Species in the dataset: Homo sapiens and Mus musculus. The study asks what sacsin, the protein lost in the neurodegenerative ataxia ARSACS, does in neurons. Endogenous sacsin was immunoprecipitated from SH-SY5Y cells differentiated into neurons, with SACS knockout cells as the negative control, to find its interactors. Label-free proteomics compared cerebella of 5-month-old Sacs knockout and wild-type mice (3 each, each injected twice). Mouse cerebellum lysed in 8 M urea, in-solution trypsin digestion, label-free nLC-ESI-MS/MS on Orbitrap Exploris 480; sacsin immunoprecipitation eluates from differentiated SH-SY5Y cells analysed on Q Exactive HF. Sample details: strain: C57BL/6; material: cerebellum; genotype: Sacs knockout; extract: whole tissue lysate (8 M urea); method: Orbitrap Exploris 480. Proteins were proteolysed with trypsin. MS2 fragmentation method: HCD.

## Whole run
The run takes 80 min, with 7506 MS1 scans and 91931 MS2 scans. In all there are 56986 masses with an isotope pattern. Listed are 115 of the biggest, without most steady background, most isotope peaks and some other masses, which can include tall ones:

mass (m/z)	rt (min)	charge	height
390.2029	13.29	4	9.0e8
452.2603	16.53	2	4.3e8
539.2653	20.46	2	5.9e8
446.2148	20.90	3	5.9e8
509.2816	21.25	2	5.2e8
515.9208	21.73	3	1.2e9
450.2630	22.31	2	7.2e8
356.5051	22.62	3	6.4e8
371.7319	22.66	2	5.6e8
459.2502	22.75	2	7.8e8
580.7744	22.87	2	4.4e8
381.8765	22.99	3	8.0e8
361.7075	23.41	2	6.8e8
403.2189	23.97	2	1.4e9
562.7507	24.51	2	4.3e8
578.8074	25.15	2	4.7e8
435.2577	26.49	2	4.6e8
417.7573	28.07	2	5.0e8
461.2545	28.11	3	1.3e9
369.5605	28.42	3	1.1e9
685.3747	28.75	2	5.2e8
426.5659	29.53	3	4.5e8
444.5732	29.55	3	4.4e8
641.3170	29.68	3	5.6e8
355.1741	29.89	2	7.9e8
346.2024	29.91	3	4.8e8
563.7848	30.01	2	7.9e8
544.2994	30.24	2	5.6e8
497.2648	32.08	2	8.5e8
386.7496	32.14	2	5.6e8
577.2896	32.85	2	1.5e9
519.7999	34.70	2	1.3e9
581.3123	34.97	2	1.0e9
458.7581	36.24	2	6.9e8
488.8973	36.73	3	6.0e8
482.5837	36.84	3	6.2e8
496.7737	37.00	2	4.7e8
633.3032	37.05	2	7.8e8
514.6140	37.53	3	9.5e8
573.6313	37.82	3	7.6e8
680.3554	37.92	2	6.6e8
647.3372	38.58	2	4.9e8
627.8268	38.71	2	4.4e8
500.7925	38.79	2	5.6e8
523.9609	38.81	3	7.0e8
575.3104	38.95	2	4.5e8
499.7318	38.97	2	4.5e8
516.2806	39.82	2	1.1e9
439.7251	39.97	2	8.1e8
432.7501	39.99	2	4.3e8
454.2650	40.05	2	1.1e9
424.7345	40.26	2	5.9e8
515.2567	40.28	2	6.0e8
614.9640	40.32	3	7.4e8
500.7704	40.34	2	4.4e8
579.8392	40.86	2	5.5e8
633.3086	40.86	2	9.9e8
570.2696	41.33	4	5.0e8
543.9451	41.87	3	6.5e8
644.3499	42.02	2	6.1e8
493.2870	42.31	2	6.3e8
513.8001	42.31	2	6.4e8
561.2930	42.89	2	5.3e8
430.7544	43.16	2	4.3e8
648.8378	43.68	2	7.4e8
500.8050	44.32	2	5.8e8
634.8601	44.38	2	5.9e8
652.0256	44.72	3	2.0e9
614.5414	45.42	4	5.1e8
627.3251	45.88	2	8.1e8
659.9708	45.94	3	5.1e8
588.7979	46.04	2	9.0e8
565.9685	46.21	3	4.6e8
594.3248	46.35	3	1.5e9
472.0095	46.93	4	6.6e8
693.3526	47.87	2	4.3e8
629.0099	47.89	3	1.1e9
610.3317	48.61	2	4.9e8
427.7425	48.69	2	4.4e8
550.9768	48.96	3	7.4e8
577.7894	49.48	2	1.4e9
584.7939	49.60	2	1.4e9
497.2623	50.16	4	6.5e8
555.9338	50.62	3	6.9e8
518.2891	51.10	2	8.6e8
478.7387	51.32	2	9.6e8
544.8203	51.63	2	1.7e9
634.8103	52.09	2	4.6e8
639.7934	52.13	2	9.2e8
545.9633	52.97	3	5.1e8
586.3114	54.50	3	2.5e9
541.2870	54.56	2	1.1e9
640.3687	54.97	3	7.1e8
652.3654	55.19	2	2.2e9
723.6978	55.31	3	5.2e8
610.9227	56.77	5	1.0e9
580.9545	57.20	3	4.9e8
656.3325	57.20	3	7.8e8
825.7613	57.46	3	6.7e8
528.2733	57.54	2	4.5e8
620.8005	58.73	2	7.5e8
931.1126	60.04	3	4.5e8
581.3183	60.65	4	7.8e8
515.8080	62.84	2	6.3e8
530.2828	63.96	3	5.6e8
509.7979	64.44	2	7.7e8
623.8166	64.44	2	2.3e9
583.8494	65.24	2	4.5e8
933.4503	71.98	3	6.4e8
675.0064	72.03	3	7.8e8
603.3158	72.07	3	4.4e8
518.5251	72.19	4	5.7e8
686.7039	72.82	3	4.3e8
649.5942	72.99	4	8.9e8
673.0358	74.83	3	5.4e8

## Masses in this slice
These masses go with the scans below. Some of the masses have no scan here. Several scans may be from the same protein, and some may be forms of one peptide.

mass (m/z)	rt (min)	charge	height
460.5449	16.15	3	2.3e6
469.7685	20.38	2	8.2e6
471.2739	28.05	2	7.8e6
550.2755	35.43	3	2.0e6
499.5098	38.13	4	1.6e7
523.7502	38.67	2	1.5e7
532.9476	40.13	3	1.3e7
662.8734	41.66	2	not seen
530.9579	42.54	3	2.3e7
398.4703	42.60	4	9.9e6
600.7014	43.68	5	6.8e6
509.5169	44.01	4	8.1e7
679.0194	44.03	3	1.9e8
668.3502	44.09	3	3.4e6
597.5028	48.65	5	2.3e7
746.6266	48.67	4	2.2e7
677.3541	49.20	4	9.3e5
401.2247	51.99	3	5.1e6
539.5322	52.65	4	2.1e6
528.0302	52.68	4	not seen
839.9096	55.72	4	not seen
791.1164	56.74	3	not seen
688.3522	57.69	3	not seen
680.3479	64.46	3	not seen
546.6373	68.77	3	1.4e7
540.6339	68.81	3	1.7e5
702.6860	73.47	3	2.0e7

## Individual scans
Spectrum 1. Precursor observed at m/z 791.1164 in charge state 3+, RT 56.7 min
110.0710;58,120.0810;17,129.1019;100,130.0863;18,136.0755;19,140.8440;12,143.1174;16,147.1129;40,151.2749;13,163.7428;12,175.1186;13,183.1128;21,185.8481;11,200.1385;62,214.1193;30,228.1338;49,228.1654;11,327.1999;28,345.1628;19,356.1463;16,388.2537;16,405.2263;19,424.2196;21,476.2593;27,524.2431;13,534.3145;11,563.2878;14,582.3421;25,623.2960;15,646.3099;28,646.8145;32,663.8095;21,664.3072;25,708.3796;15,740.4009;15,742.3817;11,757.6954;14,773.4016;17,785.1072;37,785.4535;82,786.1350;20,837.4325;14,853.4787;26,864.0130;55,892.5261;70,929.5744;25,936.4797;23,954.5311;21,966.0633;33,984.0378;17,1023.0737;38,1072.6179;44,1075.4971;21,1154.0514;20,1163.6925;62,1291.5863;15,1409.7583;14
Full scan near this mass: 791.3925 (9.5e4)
First choice: QVVNFGPGPAKLPHSVLLEIQK
Estimated confidence: fairly confident
Could also be: none in contention
Protein: Phosphoserine aminotransferase (Psat1, Q99K85)
Peak annotations:
| m/z | ion |
|---|---|
| 147.1129 | y1 |
| 388.2537 | y3 |
| 929.5744 | y8 |
| 1163.6925 | y10 |
| 582.3421 | y10^2+ |
| 864.0130 | y16^2+ |
| 892.5261 | y17^2+ |
| 966.0633 | y18^2+ |
| 1023.0737 | y19^2+ |
| 1072.6179 | y20^2+ |
| 228.1338 | b2 |
| 327.1999 | b3 |
| 742.3817 | b7 |
| 129.1019 | y1-H2O |
| 130.0863 | y1-NH3 |
| 424.2196 | b4-NH3 |
| 984.0378 | b19-NH3^2+ |
| 200.1385 | a2 |
| 785.1072 | prec-H2O^3+ |
| 785.4535 | prec-NH3^3+ |
| 214.1193 | int. VN |
| 110.0710 | immonium H |
| 120.0810 | immonium F |

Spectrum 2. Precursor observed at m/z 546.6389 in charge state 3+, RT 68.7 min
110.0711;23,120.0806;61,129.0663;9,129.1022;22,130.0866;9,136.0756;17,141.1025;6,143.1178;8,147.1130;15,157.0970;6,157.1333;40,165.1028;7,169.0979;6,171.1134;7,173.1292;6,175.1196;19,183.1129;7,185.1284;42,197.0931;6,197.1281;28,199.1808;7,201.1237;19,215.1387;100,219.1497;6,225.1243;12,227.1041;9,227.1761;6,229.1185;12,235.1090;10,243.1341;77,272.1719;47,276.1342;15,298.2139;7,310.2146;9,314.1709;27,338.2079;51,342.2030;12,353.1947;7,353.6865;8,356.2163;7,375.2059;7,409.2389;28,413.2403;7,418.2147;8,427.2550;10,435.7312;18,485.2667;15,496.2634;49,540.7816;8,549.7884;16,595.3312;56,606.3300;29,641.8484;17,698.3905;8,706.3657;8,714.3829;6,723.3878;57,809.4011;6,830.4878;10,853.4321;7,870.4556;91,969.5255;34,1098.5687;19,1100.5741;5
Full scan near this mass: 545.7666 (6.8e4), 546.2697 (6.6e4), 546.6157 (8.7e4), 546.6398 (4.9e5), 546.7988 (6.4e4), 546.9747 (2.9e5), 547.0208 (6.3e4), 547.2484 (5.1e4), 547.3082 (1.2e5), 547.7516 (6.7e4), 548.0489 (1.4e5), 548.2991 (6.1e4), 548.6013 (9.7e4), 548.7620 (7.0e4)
First choice: ELLALEVFQVSHPR
Estimated confidence: confident
Could also be: none in contention
Protein: Maleylacetoacetate isomerase (Gstz1, Q9WVL0)
Peak annotations:
| m/z | ion |
|---|---|
| 175.1196 | y1 |
| 272.1719 | y2 |
| 496.2634 | y4 |
| 595.3312 | y5 |
| 723.3878 | y6 |
| 870.4556 | y7 |
| 435.7312 | y7^2+ |
| 969.5255 | y8 |
| 485.2667 | y8^2+ |
| 1098.5687 | y9 |
| 549.7884 | y9^2+ |
| 606.3300 | y10^2+ |
| 641.8484 | y11^2+ |
| 698.3905 | y12^2+ |
| 243.1341 | b2 |
| 356.2163 | b3 |
| 427.2550 | b4 |
| 706.3657 | y6-NH3 |
| 353.1947 | y6-H2O^2+ |
| 353.6865 | y6-NH3^2+ |
| 853.4321 | y7-NH3 |
| 540.7816 | y9-H2O^2+ |
| 225.1243 | b2-H2O |
| 338.2079 | b3-H2O |
| 215.1387 | a2 |
| 157.1333 | int. LA-CO |
| 185.1284 | int. LA |
| 199.1808 | int. LL-CO |
| 201.1237 | int. EV-CO |
| 227.1761 | int. LL |
| 229.1185 | int. EV |
| 276.1342 | int. FQ |
| 298.2139 | int. LLA |
| 314.1709 | int. ALE |
| 342.2030 | int. LEV |
| 413.2403 | int. ALEV |
| 110.0711 | immonium H |
| 120.0806 | immonium F |

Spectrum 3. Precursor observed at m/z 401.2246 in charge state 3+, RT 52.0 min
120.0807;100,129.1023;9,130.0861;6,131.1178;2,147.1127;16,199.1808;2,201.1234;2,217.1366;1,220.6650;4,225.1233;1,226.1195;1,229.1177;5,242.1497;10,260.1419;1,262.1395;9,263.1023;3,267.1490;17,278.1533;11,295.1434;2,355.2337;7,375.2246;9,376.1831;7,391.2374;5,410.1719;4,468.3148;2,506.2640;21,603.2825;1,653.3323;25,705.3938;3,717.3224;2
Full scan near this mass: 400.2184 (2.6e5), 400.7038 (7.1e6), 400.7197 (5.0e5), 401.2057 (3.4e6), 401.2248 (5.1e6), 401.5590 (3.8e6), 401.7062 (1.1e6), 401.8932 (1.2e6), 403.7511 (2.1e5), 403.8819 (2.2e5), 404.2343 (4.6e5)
First choice: IQLINNMLDK
Estimated confidence: confident
Could also be: none in contention
Protein: Phosphoglycerate kinase 1 (Pgk1, P09411)
Peak annotations:
| m/z | ion |
|---|---|
| 147.1127 | y1 |
| 262.1395 | y2 |
| 375.2246 | y3 |
| 506.2640 | y4 |
| 242.1497 | b2 |
| 355.2337 | b3 |
| 468.3148 | b4 |
| 129.1023 | y1-H2O |
| 130.0861 | y1-NH3 |
| 603.2825 | y5-NH3 |
| 717.3224 | y6-NH3 |
| 225.1233 | b2-NH3 |

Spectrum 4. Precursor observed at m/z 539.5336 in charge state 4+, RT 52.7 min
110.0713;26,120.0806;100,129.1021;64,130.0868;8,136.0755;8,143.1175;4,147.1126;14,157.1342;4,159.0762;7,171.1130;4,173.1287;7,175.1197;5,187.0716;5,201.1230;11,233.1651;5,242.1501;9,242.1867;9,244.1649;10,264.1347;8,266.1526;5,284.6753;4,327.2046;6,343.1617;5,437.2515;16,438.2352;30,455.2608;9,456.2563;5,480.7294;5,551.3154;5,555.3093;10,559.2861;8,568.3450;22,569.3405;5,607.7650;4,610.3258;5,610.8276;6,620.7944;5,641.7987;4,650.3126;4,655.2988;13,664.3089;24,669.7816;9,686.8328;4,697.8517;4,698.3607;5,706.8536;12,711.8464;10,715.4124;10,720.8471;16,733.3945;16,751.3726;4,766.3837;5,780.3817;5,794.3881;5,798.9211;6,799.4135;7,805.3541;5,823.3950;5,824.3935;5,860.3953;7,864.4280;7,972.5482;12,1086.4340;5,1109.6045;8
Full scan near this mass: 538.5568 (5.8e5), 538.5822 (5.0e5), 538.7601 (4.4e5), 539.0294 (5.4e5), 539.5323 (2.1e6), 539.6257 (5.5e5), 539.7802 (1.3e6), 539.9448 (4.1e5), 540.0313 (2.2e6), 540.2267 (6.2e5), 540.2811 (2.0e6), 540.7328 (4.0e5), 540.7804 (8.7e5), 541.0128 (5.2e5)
First choice: LKGEMMDLQHGSLFLQT(-18.01)PK
Estimated confidence: fairly confident
Could also be: none in contention
Protein: L-lactate dehydrogenase B chain (Ldhb, P16125)
Peak annotations:
| m/z | ion |
|---|---|
| 147.1126 | y1 |
| 244.1649 | y2 |
| 327.2046 | y3 |
| 455.2608 | y4 |
| 568.3450 | y5 |
| 284.6753 | y5^2+ |
| 715.4124 | y6 |
| 972.5482 | y9 |
| 1109.6045 | y10 |
| 555.3093 | y10^2+ |
| 733.3945 | y13^2+ |
| 798.9211 | y14^2+ |
| 864.4280 | y15^2+ |
| 242.1867 | b2 |
| 559.2861 | b5 |
| 805.3541 | b7 |
| 620.7944 | b11^2+ |
| 664.3089 | b12^2+ |
| 720.8471 | b13^2+ |
| 794.3881 | b14^2+ |
| 129.1021 | y1-H2O |
| 130.0868 | y1-NH3 |
| 437.2515 | y4-H2O |
| 438.2352 | y4-NH3 |
| 551.3154 | y5-NH3 |
| 610.3258 | y11-H2O^2+ |
| 610.8276 | y11-NH3^2+ |
| 655.2988 | b12-H2O^2+ |
| 711.8464 | b13-H2O^2+ |
| 159.0762 | int. GE-CO |
| 173.1287 | int. SL-CO |
| 187.0716 | int. GE |
| 201.1230 | int. SL |
| 242.1501 | int. LQ |
| 110.0713 | immonium H |
| 120.0806 | immonium F |

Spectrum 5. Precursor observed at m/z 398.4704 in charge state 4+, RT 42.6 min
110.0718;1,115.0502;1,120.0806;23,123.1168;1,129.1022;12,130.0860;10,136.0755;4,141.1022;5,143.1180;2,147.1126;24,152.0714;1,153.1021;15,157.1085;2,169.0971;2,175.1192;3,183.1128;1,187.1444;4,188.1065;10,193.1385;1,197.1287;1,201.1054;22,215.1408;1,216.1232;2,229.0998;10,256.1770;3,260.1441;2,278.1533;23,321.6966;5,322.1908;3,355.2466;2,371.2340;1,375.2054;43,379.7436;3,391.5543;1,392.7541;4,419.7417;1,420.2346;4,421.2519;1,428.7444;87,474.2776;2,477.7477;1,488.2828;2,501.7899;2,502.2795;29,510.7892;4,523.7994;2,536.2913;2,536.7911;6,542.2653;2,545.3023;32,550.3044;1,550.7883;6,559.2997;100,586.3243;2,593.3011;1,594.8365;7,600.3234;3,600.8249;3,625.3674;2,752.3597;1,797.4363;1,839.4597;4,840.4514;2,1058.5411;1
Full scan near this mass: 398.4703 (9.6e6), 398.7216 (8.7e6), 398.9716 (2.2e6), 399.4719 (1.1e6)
First choice: RVVMRVDFNVPMK
Estimated confidence: confident
Could also be: none in contention
Protein: Phosphoglycerate kinase 1 (Pgk1, P09411)
Peak annotations:
| m/z | ion |
|---|---|
| 147.1126 | y1 |
| 278.1533 | y2 |
| 375.2054 | y3 |
| 188.1065 | y3^2+ |
| 474.2776 | y4 |
| 256.1770 | b2 |
| 355.2466 | b3 |
| 321.6966 | b5^2+ |
| 371.2340 | b6^2+ |
| 428.7444 | b7^2+ |
| 502.2795 | b8^2+ |
| 559.2997 | b9^2+ |
| 129.1022 | y1-H2O |
| 130.0860 | y1-NH3 |
| 260.1441 | y2-H2O |
| 120.0806 | b2-NH3^2+ |
| 839.4597 | b7-NH3 |
| 419.7417 | b7-H2O^2+ |
| 420.2346 | b7-NH3^2+ |
| 550.7883 | b9-NH3^2+ |
| 600.3234 | b10-NH3^2+ |
| 197.1287 | int. VP |
| 201.1054 | int. PM-CO |
| 229.0998 | int. PM |
| 600.8249 | b10-NH3^2+ 13C |

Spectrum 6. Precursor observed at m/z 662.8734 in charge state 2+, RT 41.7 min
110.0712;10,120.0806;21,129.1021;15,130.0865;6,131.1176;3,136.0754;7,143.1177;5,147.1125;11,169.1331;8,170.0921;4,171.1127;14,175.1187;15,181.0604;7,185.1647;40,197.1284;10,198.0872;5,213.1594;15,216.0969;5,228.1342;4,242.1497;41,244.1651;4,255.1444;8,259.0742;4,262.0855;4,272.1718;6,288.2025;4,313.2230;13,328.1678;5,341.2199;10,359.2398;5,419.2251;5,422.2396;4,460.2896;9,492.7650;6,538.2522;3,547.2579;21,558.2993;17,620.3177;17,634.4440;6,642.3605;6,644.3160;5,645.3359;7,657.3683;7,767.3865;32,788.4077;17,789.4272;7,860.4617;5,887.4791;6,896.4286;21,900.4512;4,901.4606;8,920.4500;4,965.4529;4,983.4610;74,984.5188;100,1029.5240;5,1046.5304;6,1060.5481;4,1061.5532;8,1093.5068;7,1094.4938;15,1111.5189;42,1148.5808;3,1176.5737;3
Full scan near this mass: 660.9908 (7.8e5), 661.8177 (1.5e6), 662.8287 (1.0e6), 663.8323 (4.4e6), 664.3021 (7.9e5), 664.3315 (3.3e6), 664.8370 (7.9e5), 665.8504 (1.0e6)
First choice: IGAVPVMVPAQSR
Estimated confidence: confident
Could also be: none in contention
Protein: Immunoglobulin superfamily member 11 (Igsf11, P0C673)
Peak annotations:
| m/z | ion |
|---|---|
| 175.1187 | y1 |
| 558.2993 | y5 |
| 657.3683 | y6 |
| 788.4077 | y7 |
| 887.4791 | y8 |
| 492.7650 | y9^2+ |
| 171.1127 | b2 |
| 242.1497 | b3 |
| 341.2199 | b4 |
| 143.1177 | a2 |
| 313.2230 | a4 |
| 228.1342 | int. GAV |
| 328.1678 | int. PVM |
Apparently also in the isolation window: VLQSEFC(+57.02)TAIR, 2+, precursor 662.34. Ions: b2 213.1594, y2 288.2025, y3 359.2398, y4 460.2896, y5 620.3177, y6 767.3865, y7 896.4286, y8 983.4610, y9 1111.5189

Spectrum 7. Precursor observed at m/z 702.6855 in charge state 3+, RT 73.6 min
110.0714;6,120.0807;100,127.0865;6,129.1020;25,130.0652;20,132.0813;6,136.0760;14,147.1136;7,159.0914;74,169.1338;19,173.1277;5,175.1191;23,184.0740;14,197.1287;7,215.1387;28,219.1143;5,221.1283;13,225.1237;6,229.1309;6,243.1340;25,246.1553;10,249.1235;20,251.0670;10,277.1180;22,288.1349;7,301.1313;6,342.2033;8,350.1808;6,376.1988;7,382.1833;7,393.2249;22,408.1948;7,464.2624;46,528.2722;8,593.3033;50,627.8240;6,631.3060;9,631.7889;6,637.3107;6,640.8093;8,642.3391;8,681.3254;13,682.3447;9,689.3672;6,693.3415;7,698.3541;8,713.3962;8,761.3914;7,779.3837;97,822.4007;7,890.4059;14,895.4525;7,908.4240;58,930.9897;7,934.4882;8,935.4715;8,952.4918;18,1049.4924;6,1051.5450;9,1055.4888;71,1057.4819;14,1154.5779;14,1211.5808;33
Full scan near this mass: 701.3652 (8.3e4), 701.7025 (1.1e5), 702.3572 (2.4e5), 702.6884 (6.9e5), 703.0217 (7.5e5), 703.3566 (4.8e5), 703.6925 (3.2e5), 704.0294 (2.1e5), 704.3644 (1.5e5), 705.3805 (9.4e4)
First choice: Q(+0.98)IVWNGPVGVFEWEAFAR
Estimated confidence: fairly confident
Could also be: QIVWN(+0.98)GPVGVFEWEAFAR (doubtful)
The site of the modification is ambiguous.
Protein: Phosphoglycerate kinase 1 (Pgk1, P09411)
Peak annotations (first sequence):
| m/z | ion |
|---|---|
| 175.1191 | y1 |
| 246.1553 | y2 |
| 393.2249 | y3 |
| 464.2624 | y4 |
| 593.3033 | y5 |
| 779.3837 | y6 |
| 908.4240 | y7 |
| 1055.4888 | y8 |
| 1154.5779 | y9 |
| 1211.5808 | y10 |
| 243.1340 | b2 |
| 342.2033 | b3 |
| 895.4525 | b8 |
| 952.4918 | b9 |
| 1051.5450 | b10 |
| 229.1309 | y2-NH3 |
| 376.1988 | y3-NH3 |
| 890.4059 | y7-H2O |
| 225.1237 | b2-H2O |
| 681.3254 | b6-H2O |
| 934.4882 | b9-H2O |
| 935.4715 | b9-NH3 |
| 215.1387 | a2 |
| 169.1338 | int. PV-CO |
| 197.1287 | int. PV |
| 219.1143 | int. AF |
| 249.1235 | int. FE-CO |
| 277.1180 | int. FE |
| 301.1313 | int. WN |
| 120.0807 | immonium F |
| 159.0914 | immonium W |

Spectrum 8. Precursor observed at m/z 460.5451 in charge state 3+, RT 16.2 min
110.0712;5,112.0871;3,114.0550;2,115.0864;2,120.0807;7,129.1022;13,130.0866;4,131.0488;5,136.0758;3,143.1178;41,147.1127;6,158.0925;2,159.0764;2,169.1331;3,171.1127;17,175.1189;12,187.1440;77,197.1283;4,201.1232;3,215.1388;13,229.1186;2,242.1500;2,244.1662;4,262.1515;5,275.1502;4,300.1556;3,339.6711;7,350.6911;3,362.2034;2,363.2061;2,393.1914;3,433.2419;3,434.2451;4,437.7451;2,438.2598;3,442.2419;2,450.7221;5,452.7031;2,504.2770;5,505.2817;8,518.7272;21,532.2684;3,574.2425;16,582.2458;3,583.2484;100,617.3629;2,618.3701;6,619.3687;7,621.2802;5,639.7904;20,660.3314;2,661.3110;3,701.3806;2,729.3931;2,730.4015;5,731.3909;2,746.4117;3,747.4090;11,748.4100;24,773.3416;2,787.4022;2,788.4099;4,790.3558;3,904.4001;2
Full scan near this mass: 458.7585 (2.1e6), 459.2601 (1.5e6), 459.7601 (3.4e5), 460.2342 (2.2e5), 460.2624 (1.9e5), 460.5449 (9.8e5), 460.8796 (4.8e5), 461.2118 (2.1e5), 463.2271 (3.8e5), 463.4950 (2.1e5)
First choice: TLEDNEERMSR
Estimated confidence: confident
Could also be: none in contention
Protein: Glutamate decarboxylase 2 (Gad2, P48320)
Peak annotations:
| m/z | ion |
|---|---|
| 175.1189 | y1 |
| 262.1515 | y2 |
| 393.1914 | y3 |
| 275.1502 | y4^2+ |
| 339.6711 | y5^2+ |
| 518.7272 | y8^2+ |
| 583.2484 | y9^2+ |
| 639.7904 | y10^2+ |
| 215.1388 | b2 |
| 158.0925 | y1-NH3 |
| 532.2684 | y4-NH3 |
| 661.3110 | y5-NH3 |
| 790.3558 | y6-NH3 |
| 904.4001 | y7-NH3 |
| 452.7031 | y7-NH3^2+ |
| 574.2425 | y9-H2O^2+ |
| 197.1283 | b2-H2O |
| 187.1440 | a2 |
| 112.0871 | immonium R-NH3 |

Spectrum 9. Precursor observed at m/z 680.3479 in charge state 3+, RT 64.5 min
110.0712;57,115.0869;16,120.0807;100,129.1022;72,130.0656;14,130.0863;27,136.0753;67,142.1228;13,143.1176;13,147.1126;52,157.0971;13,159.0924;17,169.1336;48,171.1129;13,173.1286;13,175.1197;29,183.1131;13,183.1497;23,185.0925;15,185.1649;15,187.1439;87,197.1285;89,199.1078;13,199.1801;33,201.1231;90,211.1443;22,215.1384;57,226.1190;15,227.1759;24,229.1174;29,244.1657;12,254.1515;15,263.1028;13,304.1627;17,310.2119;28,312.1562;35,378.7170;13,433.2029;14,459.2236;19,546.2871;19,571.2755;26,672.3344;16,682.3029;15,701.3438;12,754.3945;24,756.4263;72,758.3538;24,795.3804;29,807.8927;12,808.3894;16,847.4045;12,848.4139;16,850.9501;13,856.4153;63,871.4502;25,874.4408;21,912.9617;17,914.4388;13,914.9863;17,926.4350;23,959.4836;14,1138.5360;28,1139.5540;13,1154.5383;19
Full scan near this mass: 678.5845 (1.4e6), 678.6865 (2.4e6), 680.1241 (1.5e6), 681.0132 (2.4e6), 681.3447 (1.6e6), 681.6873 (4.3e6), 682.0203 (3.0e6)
First choice: no peptide assigned

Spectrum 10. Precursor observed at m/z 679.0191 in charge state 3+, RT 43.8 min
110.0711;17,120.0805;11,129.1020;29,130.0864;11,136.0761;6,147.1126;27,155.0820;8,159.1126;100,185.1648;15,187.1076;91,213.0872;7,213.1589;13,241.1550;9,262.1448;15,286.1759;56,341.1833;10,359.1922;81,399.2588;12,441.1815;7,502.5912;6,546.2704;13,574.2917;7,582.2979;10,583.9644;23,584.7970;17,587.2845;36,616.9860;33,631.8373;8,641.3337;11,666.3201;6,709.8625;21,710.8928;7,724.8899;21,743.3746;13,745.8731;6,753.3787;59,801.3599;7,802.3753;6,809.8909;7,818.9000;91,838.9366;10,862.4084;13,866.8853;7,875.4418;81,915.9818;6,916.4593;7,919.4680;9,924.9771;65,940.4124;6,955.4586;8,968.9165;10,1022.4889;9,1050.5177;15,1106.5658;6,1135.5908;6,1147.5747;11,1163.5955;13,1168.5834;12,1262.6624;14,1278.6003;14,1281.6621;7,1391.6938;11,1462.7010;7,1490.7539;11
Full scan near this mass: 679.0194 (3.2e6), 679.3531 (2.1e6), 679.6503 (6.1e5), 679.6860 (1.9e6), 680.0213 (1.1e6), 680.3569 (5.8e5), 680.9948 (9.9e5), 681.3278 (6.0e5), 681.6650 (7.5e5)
First choice: SVVLMSHLGRPDGVPMPDK
Estimated confidence: confident
Could also be: none in contention
Protein: Phosphoglycerate kinase 1 (Pgk1, P09411)
Peak annotations:
| m/z | ion |
|---|---|
| 147.1126 | y1 |
| 359.1922 | y3 |
| 587.2845 | y5 |
| 743.3746 | y7 |
| 955.4586 | y9 |
| 1168.5834 | y11 |
| 584.7970 | y11^2+ |
| 1281.6621 | y12 |
| 641.3337 | y12^2+ |
| 709.8625 | y13^2+ |
| 753.3787 | y14^2+ |
| 818.9000 | y15^2+ |
| 875.4418 | y16^2+ |
| 583.9644 | y16^3+ |
| 924.9771 | y17^2+ |
| 616.9860 | y17^3+ |
| 187.1076 | b2 |
| 286.1759 | b3 |
| 399.2588 | b4 |
| 724.8899 | b14^2+ |
| 838.9366 | b16^2+ |
| 129.1020 | y1-H2O |
| 130.0864 | y1-NH3 |
| 341.1833 | y3-H2O |
| 809.8909 | y15-H2O^2+ |
| 916.4593 | y17-NH3^2+ |
| 159.1126 | a2 |
| 185.1648 | int. VL-CO |
| 213.0872 | int. PD |
| 213.1589 | int. VL |
| 441.1815 | int. PMPD |
| 110.0711 | immonium H |

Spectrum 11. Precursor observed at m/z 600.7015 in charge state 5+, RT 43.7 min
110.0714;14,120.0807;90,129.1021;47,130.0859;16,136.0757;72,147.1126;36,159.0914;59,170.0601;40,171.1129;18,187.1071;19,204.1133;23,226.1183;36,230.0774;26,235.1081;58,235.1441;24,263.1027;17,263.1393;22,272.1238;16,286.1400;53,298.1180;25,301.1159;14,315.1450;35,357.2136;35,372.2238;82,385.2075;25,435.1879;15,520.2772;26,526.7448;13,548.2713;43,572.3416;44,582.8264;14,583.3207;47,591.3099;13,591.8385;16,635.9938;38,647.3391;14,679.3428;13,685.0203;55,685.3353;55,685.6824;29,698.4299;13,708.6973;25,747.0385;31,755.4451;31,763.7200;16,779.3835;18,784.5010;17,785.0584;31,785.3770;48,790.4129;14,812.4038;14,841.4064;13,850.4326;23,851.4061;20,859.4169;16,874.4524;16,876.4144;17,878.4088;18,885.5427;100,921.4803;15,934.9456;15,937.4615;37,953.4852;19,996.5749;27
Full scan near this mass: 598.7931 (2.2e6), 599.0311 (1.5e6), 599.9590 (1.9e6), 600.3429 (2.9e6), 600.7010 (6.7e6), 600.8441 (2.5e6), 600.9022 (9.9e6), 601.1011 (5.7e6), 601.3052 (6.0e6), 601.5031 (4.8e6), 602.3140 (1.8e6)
First choice: LGDVYVNDAFGTAHRAHSSM(+15.99)VGVNLPQK
Estimated confidence: confident
Could also be: none in contention
Protein: Phosphoglycerate kinase 1 (Pgk1, P09411)
Peak annotations:
| m/z | ion |
|---|---|
| 147.1126 | y1 |
| 372.2238 | y3 |
| 755.4451 | y7 |
| 874.4524 | y16^2+ |
| 953.4852 | y18^2+ |
| 635.9938 | y18^3+ |
| 685.0203 | y19^3+ |
| 708.6973 | y20^3+ |
| 747.0385 | y21^3+ |
| 785.0584 | y22^3+ |
| 171.1129 | b2 |
| 286.1400 | b3 |
| 385.2075 | b4 |
| 548.2713 | b5 |
| 647.3391 | b6 |
| 876.4144 | b8 |
| 129.1021 | y1-H2O |
| 130.0859 | y1-NH3 |
| 357.2136 | a4 |
| 520.2772 | a5 |
| 272.1238 | int. GDV |
| 301.1159 | int. NDA |
| 435.1879 | int. GDVY |
| 110.0714 | immonium H |
| 120.0807 | immonium F |
| 136.0757 | immonium Y |

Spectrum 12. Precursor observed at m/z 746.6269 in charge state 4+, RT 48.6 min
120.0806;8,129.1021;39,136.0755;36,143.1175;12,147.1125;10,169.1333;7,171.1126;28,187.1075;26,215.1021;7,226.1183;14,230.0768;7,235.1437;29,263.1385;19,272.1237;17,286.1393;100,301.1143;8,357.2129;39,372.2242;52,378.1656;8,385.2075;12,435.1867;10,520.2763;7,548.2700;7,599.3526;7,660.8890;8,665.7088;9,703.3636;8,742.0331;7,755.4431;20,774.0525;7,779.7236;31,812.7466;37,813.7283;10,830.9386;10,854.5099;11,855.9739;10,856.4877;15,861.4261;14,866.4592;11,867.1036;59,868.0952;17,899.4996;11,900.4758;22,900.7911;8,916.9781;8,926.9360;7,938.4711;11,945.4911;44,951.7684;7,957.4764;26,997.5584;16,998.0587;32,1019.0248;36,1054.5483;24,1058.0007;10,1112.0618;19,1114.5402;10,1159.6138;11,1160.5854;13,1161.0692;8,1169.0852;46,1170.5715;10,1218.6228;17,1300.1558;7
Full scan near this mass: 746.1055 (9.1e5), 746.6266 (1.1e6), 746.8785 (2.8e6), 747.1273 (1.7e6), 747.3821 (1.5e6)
Against scan 11, this peptide measures about 15.99 Da lighter. The peaks in common include scan 11's b2, b3, b4, b5, y1, y3 and y7. Shifted by that mass, divided by the ion's charge: scan 11's y16^2+ to 866.4592, y18^2+ to 945.4911, y20^3+ to 703.3636, y22^3+ to 779.7236.
First choice: LGDVYVNDAFGTAHRAHSSMVGVNLPQK
Estimated confidence: confident
Could also be: none in contention
Protein: Phosphoglycerate kinase 1 (Pgk1, P09411)
Peak annotations:
| m/z | ion |
|---|---|
| 147.1125 | y1 |
| 372.2242 | y3 |
| 599.3526 | y5 |
| 755.4431 | y7 |
| 854.5099 | y8 |
| 1159.6138 | y11 |
| 830.9386 | y15^2+ |
| 866.4592 | y16^2+ |
| 916.9781 | y17^2+ |
| 945.4911 | y18^2+ |
| 1019.0248 | y19^2+ |
| 1054.5483 | y20^2+ |
| 703.3636 | y20^3+ |
| 1112.0618 | y21^2+ |
| 1169.0852 | y22^2+ |
| 779.7236 | y22^3+ |
| 1218.6228 | y23^2+ |
| 812.7466 | y23^3+ |
| 1300.1558 | y24^2+ |
| 867.1036 | y24^3+ |
| 938.4711 | y26^3+ |
| 957.4764 | y27^3+ |
| 171.1126 | b2 |
| 286.1393 | b3 |
| 385.2075 | b4 |
| 548.2700 | b5 |
| 129.1021 | y1-H2O |
| 1160.5854 | y22-NH3^2+ |
| 143.1175 | a2 |
| 357.2129 | a4 |
| 520.2763 | a5 |
| 187.1075 | int. DV-CO |
| 215.1021 | int. DV |
| 226.1183 | int. PQ |
| 230.0768 | int. ND |
| 235.1437 | int. VY-CO |
| 263.1385 | int. VY |
| 272.1237 | int. GDV |
| 301.1143 | int. NDA |
| 378.1656 | int. DVY |
| 435.1867 | int. GDVY |
| 120.0806 | immonium F |
| 136.0755 | immonium Y |

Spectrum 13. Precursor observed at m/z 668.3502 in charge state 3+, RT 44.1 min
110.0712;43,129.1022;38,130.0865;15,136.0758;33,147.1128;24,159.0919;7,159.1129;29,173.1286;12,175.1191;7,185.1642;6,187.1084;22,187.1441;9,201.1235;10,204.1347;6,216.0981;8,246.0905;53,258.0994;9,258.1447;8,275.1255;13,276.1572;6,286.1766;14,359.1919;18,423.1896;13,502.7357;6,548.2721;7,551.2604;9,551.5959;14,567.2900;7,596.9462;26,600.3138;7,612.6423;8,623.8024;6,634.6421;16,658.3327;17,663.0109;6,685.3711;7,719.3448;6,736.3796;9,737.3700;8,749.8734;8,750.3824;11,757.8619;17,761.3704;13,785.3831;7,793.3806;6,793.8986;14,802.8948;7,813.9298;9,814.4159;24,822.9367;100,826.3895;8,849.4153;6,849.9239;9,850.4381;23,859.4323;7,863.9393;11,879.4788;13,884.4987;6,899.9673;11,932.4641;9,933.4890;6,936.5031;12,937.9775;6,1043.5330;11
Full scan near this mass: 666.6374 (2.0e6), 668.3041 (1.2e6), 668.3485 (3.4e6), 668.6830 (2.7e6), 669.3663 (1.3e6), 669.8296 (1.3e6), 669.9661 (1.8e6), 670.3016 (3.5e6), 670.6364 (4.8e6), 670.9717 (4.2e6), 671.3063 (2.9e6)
First choice: MNIPFRIGNAKGDEALEK
Estimated confidence: fairly confident
Could also be: none in contention
Protein: Phosphoserine aminotransferase (Psat1, Q99K85)
Peak annotations:
| m/z | ion |
|---|---|
| 147.1128 | y1 |
| 276.1572 | y2 |
| 761.3704 | y7 |
| 822.9367 | y15^2+ |
| 879.4788 | y16^2+ |
| 936.5031 | y17^2+ |
| 246.0905 | b2 |
| 1043.5330 | b9 |
| 129.1022 | y1-H2O |
| 130.0865 | y1-NH3 |
| 258.1447 | y2-H2O |
| 813.9298 | y15-H2O^2+ |
| 814.4159 | y15-NH3^2+ |

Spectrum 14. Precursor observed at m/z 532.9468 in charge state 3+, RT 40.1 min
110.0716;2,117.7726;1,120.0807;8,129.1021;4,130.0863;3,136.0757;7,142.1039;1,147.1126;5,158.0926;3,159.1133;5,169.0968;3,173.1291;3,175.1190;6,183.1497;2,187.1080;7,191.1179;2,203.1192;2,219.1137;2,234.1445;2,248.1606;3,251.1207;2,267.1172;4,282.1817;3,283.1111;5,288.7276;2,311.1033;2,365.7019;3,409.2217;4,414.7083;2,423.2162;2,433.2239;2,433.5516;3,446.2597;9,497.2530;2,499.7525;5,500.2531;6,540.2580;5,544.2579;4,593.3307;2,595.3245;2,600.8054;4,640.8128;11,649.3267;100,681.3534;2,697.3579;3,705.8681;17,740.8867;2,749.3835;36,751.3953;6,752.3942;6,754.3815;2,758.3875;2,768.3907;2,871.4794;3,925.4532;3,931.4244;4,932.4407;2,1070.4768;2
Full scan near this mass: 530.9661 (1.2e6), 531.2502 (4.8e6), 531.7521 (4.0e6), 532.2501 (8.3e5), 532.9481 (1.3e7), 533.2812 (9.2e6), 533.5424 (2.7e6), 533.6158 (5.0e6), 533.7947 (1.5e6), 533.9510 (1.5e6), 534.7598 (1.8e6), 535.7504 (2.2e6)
First choice: VSIPIRNNYMYAR
Estimated confidence: confident
Could also be: none in contention
Protein: Neuronal pentraxin receptor (Nptxr, Q99J85)
Peak annotations:
| m/z | ion |
|---|---|
| 175.1190 | y1 |
| 409.2217 | y3 |
| 540.2580 | y4 |
| 544.2579 | y8^2+ |
| 600.8054 | y9^2+ |
| 649.3267 | y10^2+ |
| 433.2239 | y10^3+ |
| 705.8681 | y11^2+ |
| 749.3835 | y12^2+ |
| 187.1080 | b2 |
| 158.0926 | y1-NH3 |
| 1070.4768 | y8-NH3 |
| 640.8128 | y10-NH3^2+ |
| 697.3579 | y11-NH3^2+ |
| 169.0968 | b2-H2O |
| 282.1817 | b3-H2O |
| 159.1133 | a2 |
| 136.0757 | immonium Y |

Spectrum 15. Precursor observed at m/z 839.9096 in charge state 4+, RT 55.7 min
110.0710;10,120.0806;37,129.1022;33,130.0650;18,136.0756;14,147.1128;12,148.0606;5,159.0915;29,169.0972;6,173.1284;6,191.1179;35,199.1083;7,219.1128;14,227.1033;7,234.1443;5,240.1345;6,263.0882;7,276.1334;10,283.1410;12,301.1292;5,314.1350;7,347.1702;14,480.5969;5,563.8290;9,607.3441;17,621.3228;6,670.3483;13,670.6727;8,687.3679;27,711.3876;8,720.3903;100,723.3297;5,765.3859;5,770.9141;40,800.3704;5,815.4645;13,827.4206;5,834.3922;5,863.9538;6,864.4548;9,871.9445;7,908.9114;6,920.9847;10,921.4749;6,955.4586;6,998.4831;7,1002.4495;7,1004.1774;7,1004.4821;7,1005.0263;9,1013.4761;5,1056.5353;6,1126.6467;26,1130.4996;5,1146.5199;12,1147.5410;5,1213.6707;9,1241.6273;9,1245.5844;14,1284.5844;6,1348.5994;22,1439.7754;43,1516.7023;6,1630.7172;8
First choice: AFQFVETHGEVCPANWTPESPTIKPSPTASK
Estimated confidence: confident
Could also be: none in contention
Protein: Thioredoxin-dependent peroxide reductase, mitochondrial (Prdx3, P20108)
Peak annotations:
| m/z | ion |
|---|---|
| 147.1128 | y1 |
| 234.1443 | y2 |
| 687.3679 | y7 |
| 815.4645 | y8 |
| 1126.6467 | y11 |
| 563.8290 | y11^2+ |
| 1213.6707 | y12 |
| 607.3441 | y12^2+ |
| 1439.7754 | y14 |
| 720.3903 | y14^2+ |
| 480.5969 | y14^3+ |
| 770.9141 | y15^2+ |
| 863.9538 | y16^2+ |
| 920.9847 | y17^2+ |
| 1005.0263 | y19^2+ |
| 670.3483 | y19^3+ |
| 1056.5353 | y20^2+ |
| 219.1128 | b2 |
| 347.1702 | b3 |
| 1146.5199 | b10 |
| 1245.5844 | b11 |
| 1348.5994 | b12 |
| 723.3297 | b13^2+ |
| 1516.7023 | b14 |
| 1630.7172 | b15 |
| 908.9114 | b16^2+ |
| 129.1022 | y1-H2O |
| 711.3876 | y14-H2O^2+ |
| 191.1179 | a2 |
| 169.0972 | int. PA |
| 199.1083 | int. TP |
| 227.1033 | int. PE |
| 276.1334 | int. FQ |
| 283.1410 | int. PAN |
| 301.1292 | int. NW |
| 314.1350 | int. PES |
| 110.0710 | immonium H |
| 120.0806 | immonium F |
| 159.0915 | immonium W |
| 864.4548 | y16^2+ 13C |

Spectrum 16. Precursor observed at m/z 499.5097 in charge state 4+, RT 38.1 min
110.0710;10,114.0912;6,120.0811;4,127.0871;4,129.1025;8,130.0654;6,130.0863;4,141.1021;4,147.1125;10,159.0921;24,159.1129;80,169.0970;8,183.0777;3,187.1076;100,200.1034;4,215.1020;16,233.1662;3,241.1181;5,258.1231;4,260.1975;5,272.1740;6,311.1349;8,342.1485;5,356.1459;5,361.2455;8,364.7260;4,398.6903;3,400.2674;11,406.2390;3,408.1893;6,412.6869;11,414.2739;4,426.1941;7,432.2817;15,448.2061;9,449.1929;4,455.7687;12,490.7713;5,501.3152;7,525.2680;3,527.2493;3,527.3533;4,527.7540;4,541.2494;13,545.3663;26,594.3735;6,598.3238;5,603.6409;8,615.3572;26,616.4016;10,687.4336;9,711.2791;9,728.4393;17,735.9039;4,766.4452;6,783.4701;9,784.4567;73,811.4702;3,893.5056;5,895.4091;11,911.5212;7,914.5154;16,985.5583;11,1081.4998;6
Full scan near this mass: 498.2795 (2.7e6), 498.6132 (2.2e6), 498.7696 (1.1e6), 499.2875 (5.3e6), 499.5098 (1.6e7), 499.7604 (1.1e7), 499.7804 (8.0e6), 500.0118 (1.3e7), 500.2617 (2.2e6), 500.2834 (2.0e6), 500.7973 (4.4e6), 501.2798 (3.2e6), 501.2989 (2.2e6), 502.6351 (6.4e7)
First choice: SVDSHFSHLAWINTPRK
Estimated confidence: confident
Could also be: none in contention
Protein: Thioredoxin-dependent peroxide reductase, mitochondrial (Prdx3, P20108)
Peak annotations:
| m/z | ion |
|---|---|
| 147.1125 | y1 |
| 400.2674 | y3 |
| 501.3152 | y4 |
| 615.3572 | y5 |
| 728.4393 | y6 |
| 364.7260 | y6^2+ |
| 914.5154 | y7 |
| 985.5583 | y8 |
| 603.6409 | y15^3+ |
| 187.1076 | b2 |
| 449.1929 | b8^2+ |
| 1081.4998 | b10 |
| 541.2494 | b10^2+ |
| 129.1025 | y1-H2O |
| 130.0863 | y1-NH3 |
| 598.3238 | y5-NH3 |
| 169.0970 | b2-H2O |
| 159.1129 | a2 |
| 215.1020 | int. VD |
| 258.1231 | int. AW |
| 110.0710 | immonium H |
| 120.0811 | immonium F |
| 159.0921 | immonium W |

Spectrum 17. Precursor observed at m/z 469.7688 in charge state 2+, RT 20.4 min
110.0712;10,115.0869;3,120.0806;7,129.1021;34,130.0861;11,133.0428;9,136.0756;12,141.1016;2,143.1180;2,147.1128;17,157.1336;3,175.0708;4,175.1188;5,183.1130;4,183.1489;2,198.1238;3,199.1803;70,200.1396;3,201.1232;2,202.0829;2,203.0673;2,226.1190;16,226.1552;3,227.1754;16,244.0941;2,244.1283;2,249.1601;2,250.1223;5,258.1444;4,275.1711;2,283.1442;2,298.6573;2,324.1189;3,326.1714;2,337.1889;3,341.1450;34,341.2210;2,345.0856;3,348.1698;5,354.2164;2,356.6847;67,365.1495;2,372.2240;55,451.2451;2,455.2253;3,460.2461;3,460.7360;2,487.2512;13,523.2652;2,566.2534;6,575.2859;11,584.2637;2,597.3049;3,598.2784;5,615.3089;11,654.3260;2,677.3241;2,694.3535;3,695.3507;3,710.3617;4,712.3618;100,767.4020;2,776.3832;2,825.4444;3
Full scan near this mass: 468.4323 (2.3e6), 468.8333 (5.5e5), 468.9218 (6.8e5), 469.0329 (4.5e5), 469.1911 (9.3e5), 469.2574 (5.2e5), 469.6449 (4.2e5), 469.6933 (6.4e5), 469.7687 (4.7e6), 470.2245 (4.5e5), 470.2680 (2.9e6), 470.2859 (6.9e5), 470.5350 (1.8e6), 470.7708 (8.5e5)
First choice: LLPQDPQK
Estimated confidence: confident
Could also be: none in contention
Protein: Maleylacetoacetate isomerase (Gstz1, Q9WVL0)
Peak annotations:
| m/z | ion |
|---|---|
| 147.1128 | y1 |
| 275.1711 | y2 |
| 372.2240 | y3 |
| 487.2512 | y4 |
| 244.1283 | y4^2+ |
| 615.3089 | y5 |
| 712.3618 | y6 |
| 356.6847 | y6^2+ |
| 825.4444 | y7 |
| 227.1754 | b2 |
| 129.1021 | y1-H2O |
| 130.0861 | y1-NH3 |
| 258.1444 | y2-NH3 |
| 354.2164 | y3-H2O |
| 597.3049 | y5-H2O |
| 598.2784 | y5-NH3 |
| 694.3535 | y6-H2O |
| 348.1698 | y6-NH3^2+ |
| 199.1803 | a2 |
| 198.1238 | int. PQ-CO |
| 226.1190 | int. PQ |
| 244.0941 | int. QD |
| 341.1450 | int. PQD |
| 566.2534 | int. PQDPQ |

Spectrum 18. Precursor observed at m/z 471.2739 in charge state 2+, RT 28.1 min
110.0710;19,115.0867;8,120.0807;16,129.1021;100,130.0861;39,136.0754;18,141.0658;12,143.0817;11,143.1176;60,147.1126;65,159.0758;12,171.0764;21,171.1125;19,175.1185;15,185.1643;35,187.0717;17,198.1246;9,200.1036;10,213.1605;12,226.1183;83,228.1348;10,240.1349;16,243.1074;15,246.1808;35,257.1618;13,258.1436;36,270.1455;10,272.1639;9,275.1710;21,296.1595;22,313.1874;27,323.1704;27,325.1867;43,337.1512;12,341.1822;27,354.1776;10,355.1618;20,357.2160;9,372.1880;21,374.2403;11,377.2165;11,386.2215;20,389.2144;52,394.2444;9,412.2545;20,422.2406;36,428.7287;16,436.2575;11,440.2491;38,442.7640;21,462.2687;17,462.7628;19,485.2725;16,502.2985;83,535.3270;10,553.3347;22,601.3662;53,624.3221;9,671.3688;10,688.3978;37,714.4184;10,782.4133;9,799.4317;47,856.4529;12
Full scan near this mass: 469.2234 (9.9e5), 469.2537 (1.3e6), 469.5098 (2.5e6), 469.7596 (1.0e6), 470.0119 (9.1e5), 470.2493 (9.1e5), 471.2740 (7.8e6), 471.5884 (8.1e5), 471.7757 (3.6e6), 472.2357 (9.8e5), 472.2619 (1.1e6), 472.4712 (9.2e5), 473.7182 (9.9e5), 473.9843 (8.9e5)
First choice: GLT(-18.01)SVINQK
Estimated confidence: fairly confident
Could also be: none in contention
Protein: L-lactate dehydrogenase B chain (Ldhb, P16125)
Peak annotations:
| m/z | ion |
|---|---|
| 147.1126 | y1 |
| 275.1710 | y2 |
| 389.2144 | y3 |
| 502.2985 | y4 |
| 601.3662 | y5 |
| 688.3978 | y6 |
| 386.2215 | y7^2+ |
| 442.7640 | y8^2+ |
| 171.1125 | b2 |
| 341.1822 | b4 |
| 440.2491 | b5 |
| 553.3347 | b6 |
| 129.1021 | y1-H2O |
| 130.0861 | y1-NH3 |
| 257.1618 | y2-H2O |
| 258.1436 | y2-NH3 |
| 372.1880 | y3-NH3 |
| 485.2725 | y4-NH3 |
| 671.3688 | y6-NH3 |
| 377.2165 | y7-H2O^2+ |
| 323.1704 | b4-H2O |
| 422.2406 | b5-H2O |
| 535.3270 | b6-H2O |
| 143.1176 | a2 |
| 313.1874 | a4 |
| 412.2545 | a5 |
| 462.2687 | prec-H2O^2+ |
| 462.7628 | prec-NH3^2+ |
| 143.0817 | int. T(-18.01)S-CO |
| 171.0764 | int. T(-18.01)S |
| 185.1643 | int. VI-CO |
| 213.1605 | int. VI |
| 228.1348 | int. IN |
| 243.1074 | int. NQ |
| 270.1455 | int. T(-18.01)SV |

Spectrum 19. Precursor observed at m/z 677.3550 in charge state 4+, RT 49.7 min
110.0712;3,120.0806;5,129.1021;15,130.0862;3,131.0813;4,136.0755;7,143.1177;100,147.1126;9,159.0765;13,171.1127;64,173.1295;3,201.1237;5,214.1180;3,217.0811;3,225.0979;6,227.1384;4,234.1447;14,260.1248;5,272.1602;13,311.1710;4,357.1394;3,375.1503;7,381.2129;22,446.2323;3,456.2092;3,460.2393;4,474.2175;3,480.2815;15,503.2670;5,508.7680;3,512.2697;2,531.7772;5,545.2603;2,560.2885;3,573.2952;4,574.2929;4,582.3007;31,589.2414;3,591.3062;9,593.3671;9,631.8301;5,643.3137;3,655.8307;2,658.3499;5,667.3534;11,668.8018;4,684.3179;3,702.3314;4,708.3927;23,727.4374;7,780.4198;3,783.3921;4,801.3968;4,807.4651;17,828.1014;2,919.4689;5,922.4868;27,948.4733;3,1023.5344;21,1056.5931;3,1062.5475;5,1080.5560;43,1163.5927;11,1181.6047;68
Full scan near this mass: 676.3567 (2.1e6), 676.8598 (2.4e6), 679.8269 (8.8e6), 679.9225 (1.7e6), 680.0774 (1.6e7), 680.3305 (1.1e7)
First choice: SHLGRPDGVPMPDKYSLEPVAAELK
Estimated confidence: leaning
Could also be: none in contention
Protein: Phosphoglycerate kinase 1 (Pgk1, P09411), if the peptide is right
Peak annotations:
| m/z | ion |
|---|---|
| 147.1126 | y1 |
| 727.4374 | y7 |
| 1056.5931 | y10 |
| 780.4198 | y14^2+ |
| 828.1014 | y23^3+ |
| 225.0979 | b2 |
| 919.4689 | b9 |
| 460.2393 | b9^2+ |
| 508.7680 | b10^2+ |
| 574.2929 | b11^2+ |
| 129.1021 | y1-H2O |
| 130.0862 | y1-NH3 |
| 110.0712 | immonium H |
| 136.0755 | immonium Y |

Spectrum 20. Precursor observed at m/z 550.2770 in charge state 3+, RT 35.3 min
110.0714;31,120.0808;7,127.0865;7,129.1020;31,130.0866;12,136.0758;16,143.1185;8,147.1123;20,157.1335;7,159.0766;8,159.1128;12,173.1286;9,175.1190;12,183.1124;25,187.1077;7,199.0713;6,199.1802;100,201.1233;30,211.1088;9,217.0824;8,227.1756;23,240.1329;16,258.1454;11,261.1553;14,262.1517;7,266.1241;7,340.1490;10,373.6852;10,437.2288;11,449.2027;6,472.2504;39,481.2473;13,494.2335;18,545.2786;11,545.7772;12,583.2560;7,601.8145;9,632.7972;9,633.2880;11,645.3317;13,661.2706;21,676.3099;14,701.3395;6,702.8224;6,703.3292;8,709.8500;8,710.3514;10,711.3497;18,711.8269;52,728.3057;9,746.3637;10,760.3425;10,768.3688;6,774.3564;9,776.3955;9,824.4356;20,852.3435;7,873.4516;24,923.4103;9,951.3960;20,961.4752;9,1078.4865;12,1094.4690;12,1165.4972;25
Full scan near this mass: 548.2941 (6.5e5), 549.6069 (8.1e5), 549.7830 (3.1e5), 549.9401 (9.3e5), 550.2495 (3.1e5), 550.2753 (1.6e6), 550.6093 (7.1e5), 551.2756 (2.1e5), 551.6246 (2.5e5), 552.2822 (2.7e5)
First choice: LIASVADDEAAVPNNK plus a sodium ion in place of a proton (+21.982 Da), site not determined
Estimated confidence: fairly confident
Could also be: none in contention
Protein: L-lactate dehydrogenase B chain (Ldhb, P16125)
Peak annotations:
| m/z | ion |
|---|---|
| 147.1123 | y1 |
| 261.1553 | y2 |
| 472.2504 | y4 |
| 1094.4690 | y10 |
| 1165.4972 | y11 |
| 583.2560 | y11^2+ |
| 632.7972 | y12^2+ |
| 676.3099 | y13^2+ |
| 711.8269 | y14^2+ |
| 768.3688 | y15^2+ |
| 227.1756 | b2 |
| 129.1020 | y1-H2O |
| 130.0866 | y1-NH3 |
| 702.8224 | y14-H2O^2+ |
| 199.1802 | a2 |
| 240.1329 | int. ASV-H2O |
| 258.1454 | int. ASV |
| 703.3292 | y14-H2O^2+ 13C |

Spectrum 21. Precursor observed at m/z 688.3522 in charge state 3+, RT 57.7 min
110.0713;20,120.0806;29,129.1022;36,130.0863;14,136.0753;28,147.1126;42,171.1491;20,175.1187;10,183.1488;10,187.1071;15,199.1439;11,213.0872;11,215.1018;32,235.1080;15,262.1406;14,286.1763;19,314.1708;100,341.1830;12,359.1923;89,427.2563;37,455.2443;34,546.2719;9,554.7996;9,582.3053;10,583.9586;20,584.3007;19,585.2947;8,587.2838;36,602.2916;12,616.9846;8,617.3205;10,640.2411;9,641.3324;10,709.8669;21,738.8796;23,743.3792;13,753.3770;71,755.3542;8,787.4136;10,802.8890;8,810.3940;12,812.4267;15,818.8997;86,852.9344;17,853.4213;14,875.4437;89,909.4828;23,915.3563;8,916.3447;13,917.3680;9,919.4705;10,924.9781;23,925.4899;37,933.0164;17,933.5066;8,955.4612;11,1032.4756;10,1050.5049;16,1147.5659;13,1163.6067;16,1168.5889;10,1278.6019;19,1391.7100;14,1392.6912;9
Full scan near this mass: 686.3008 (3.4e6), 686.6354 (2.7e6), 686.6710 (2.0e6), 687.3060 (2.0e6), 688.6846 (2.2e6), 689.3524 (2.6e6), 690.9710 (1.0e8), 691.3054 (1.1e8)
Compared with scan 10, this peptide measures about 28.00 Da heavier. Shared peaks include that scan's y11, y12^2+, y13^2+, y14^2+, y15^2+, y16^2+, y17^2+ and y17^3+. Shifted by that mass, divided by the ion's charge: that scan's b2 to 215.1018, b3 to 314.1708, b4 to 427.2563, b14^2+ to 738.8796, b16^2+ to 852.9344.
First choice: S(+27.99)VVLMSHLGRPDGVPMPDK
Estimated confidence: leaning
Could also be: (+27.99)-SVVLMSHLGRPDGVPMPDK (doubtful)
The site of the modification is ambiguous.
Protein: Phosphoglycerate kinase 1 (Pgk1, P09411)
Peak annotations (first sequence):
| m/z | ion |
|---|---|
| 147.1126 | y1 |
| 262.1406 | y2 |
| 359.1923 | y3 |
| 587.2838 | y5 |
| 743.3792 | y7 |
| 955.4612 | y9 |
| 1168.5889 | y11 |
| 641.3324 | y12^2+ |
| 709.8669 | y13^2+ |
| 753.3770 | y14^2+ |
| 818.8997 | y15^2+ |
| 875.4437 | y16^2+ |
| 924.9781 | y17^2+ |
| 616.9846 | y17^3+ |
| 215.1018 | b2 |
| 314.1708 | b3 |
| 427.2563 | b4 |
| 554.7996 | b10^2+ |
| 738.8796 | b14^2+ |
| 787.4136 | b15^2+ |
| 852.9344 | b16^2+ |
| 129.1022 | y1-H2O |
| 130.0863 | y1-NH3 |
| 341.1830 | y3-H2O |
| 810.3940 | y15-NH3^2+ |
| 187.1071 | a2 |
| 286.1763 | a3 |
| 171.1491 | int. VV-CO |
| 199.1439 | int. VV |
| 213.0872 | int. PD |
| 110.0713 | immonium H |
| 617.3205 | y17^3+ 13C |

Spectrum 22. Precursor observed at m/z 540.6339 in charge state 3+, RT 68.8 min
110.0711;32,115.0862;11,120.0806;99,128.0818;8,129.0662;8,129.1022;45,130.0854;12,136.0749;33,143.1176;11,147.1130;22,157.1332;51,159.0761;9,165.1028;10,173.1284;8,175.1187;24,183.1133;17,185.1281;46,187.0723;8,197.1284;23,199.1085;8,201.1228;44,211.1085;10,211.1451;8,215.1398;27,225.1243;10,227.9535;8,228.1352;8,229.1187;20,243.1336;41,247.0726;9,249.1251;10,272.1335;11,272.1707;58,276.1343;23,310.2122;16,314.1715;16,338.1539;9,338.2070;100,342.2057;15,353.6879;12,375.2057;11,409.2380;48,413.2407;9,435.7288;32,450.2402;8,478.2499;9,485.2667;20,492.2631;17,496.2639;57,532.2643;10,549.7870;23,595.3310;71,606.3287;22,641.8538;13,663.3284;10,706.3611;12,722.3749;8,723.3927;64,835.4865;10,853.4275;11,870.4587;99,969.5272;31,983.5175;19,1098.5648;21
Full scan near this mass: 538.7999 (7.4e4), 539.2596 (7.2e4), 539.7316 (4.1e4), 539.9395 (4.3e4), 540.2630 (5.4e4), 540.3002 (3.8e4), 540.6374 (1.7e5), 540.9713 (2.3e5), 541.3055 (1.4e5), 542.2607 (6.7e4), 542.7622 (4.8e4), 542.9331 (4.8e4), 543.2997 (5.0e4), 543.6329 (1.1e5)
Against scan 2, this peptide measures about 18.01 Da lighter. Shared peaks include that scan's y7, y7^2+, y8, y8^2+, y9, y9^2+, y10^2+ and y11^2+. Shifted by that mass: scan 2's b2 to 225.1243, b3 to 338.2070, b4 to 409.2380.
First choice: (-18.01)-ELLALEVFQVSHPR
Estimated confidence: leaning
Could also be: none in contention
Protein: Maleylacetoacetate isomerase (Gstz1, Q9WVL0), if the peptide is right
Peak annotations:
| m/z | ion |
|---|---|
| 175.1187 | y1 |
| 272.1707 | y2 |
| 496.2639 | y4 |
| 595.3310 | y5 |
| 723.3927 | y6 |
| 870.4587 | y7 |
| 435.7288 | y7^2+ |
| 969.5272 | y8 |
| 485.2667 | y8^2+ |
| 1098.5648 | y9 |
| 549.7870 | y9^2+ |
| 606.3287 | y10^2+ |
| 641.8538 | y11^2+ |
| 225.1243 | b2 |
| 338.2070 | b3 |
| 409.2380 | b4 |
| 478.2499 | y4-H2O |
| 706.3611 | y6-NH3 |
| 353.6879 | y6-NH3^2+ |
| 853.4275 | y7-NH3 |
| 197.1284 | a2 |
| 310.2122 | a3 |
| 157.1332 | int. LA-CO |
| 185.1281 | int. LA |
| 201.1228 | int. EV-CO |
| 211.1085 | int. EV-H2O |
| 215.1398 | int. LE-CO |
| 228.1352 | int. QV |
| 229.1187 | int. EV |
| 243.1336 | int. LE |
| 276.1343 | int. FQ |
| 314.1715 | int. ALE |
| 413.2407 | int. ALEV |
| 110.0711 | immonium H |
| 120.0806 | immonium F |

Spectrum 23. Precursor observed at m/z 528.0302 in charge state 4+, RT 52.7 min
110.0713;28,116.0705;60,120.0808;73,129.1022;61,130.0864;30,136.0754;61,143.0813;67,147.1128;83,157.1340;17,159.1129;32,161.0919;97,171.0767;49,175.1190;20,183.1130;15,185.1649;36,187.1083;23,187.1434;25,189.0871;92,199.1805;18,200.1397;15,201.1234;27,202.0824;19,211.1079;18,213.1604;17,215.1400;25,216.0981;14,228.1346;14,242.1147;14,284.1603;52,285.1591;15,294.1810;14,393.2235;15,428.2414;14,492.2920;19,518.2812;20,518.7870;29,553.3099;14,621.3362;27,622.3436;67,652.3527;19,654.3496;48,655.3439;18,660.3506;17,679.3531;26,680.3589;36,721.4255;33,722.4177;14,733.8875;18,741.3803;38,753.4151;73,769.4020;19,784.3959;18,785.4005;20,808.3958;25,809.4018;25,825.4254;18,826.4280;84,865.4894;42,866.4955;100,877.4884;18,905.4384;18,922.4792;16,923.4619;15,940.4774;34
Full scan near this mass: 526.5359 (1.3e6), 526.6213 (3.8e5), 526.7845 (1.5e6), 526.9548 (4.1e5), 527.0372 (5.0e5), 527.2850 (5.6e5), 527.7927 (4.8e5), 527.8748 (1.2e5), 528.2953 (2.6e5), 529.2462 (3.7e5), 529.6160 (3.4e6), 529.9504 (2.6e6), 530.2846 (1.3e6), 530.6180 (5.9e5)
First choice: not identified

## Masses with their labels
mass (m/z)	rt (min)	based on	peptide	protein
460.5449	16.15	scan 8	TLEDNEERMSR	Gad2
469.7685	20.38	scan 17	LLPQDPQK	Gstz1
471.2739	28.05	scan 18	GLT(-18.01)SVINQK	Ldhb
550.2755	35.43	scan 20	LIASVADDEAAVPNNK with a sodium ion in place of a proton (+21.982 Da) (unlocalised)	Ldhb
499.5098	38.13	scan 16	SVDSHFSHLAWINTPRK	Prdx3
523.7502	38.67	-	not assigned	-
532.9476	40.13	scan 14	VSIPIRNNYMYAR	Nptxr
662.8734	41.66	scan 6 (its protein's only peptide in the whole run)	IGAVPVMVPAQSR	Igsf11 (rests on one peptide)
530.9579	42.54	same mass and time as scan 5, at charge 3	RVVMRVDFNVPMK	Pgk1
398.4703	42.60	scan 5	RVVMRVDFNVPMK	Pgk1
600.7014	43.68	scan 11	LGDVYVNDAFGTAHRAHSSM(+15.99)VGVNLPQK	Pgk1
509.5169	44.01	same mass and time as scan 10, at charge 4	SVVLMSHLGRPDGVPMPDK	Pgk1
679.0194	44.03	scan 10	SVVLMSHLGRPDGVPMPDK	Pgk1
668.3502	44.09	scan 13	MNIPFRIGNAKGDEALEK	Psat1
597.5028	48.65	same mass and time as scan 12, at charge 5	LGDVYVNDAFGTAHRAHSSMVGVNLPQK	Pgk1
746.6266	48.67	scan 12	LGDVYVNDAFGTAHRAHSSMVGVNLPQK	Pgk1
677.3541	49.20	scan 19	SHLGRPDGVPMPDKYSLEPVAAELK (uncertain)	Pgk1, if the peptide is right
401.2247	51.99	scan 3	IQLINNMLDK	Pgk1
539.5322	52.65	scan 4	LKGEMMDLQHGSLFLQT(-18.01)PK	Ldhb
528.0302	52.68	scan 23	not assigned	-
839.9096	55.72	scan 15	AFQFVETHGEVCPANWTPESPTIKPSPTASK	Prdx3
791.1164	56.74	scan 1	QVVNFGPGPAKLPHSVLLEIQK	Psat1
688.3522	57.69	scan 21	S(+27.99)VVLMSHLGRPDGVPMPDK (site uncertain)	Pgk1
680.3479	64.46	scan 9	not assigned	-
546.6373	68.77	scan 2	ELLALEVFQVSHPR	Gstz1
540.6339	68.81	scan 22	(-18.01)-ELLALEVFQVSHPR (uncertain)	Gstz1, if the peptide is right
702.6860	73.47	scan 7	Q(+0.98)IVWNGPVGVFEWEAFAR (site uncertain)	Pgk1

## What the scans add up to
- Scans 1 and 13: 2 peptides of Phosphoserine aminotransferase (Psat1, Q99K85). These scans cover residues 6-27 and 301-318 of its 370 residues.
- Scans 2 and 17: 2 peptides of Maleylacetoacetate isomerase (Gstz1, Q9WVL0). These scans cover residues 88-95 and 192-205 of its 216 residues. Scan 22 may belong here too.
- Scans 3, 5, 7, 10, 11, 12 and 21: 5 peptides of Phosphoglycerate kinase 1 (Pgk1, P09411). These scans cover residues 18-30, 57-75, 157-184, 221-230 and 333-350 of its 417 residues. Scan 19 may belong here too.
- Scans 4, 18 and 20: 3 peptides of L-lactate dehydrogenase B chain (Ldhb, P16125). These scans cover residues 8-23, 59-77 and 300-308 of its 334 residues.
- Scans 15 and 16: 2 peptides of Thioredoxin-dependent peroxide reductase, mitochondrial (Prdx3, P20108). These scans cover residues 134-150 and 219-249 of its 257 residues.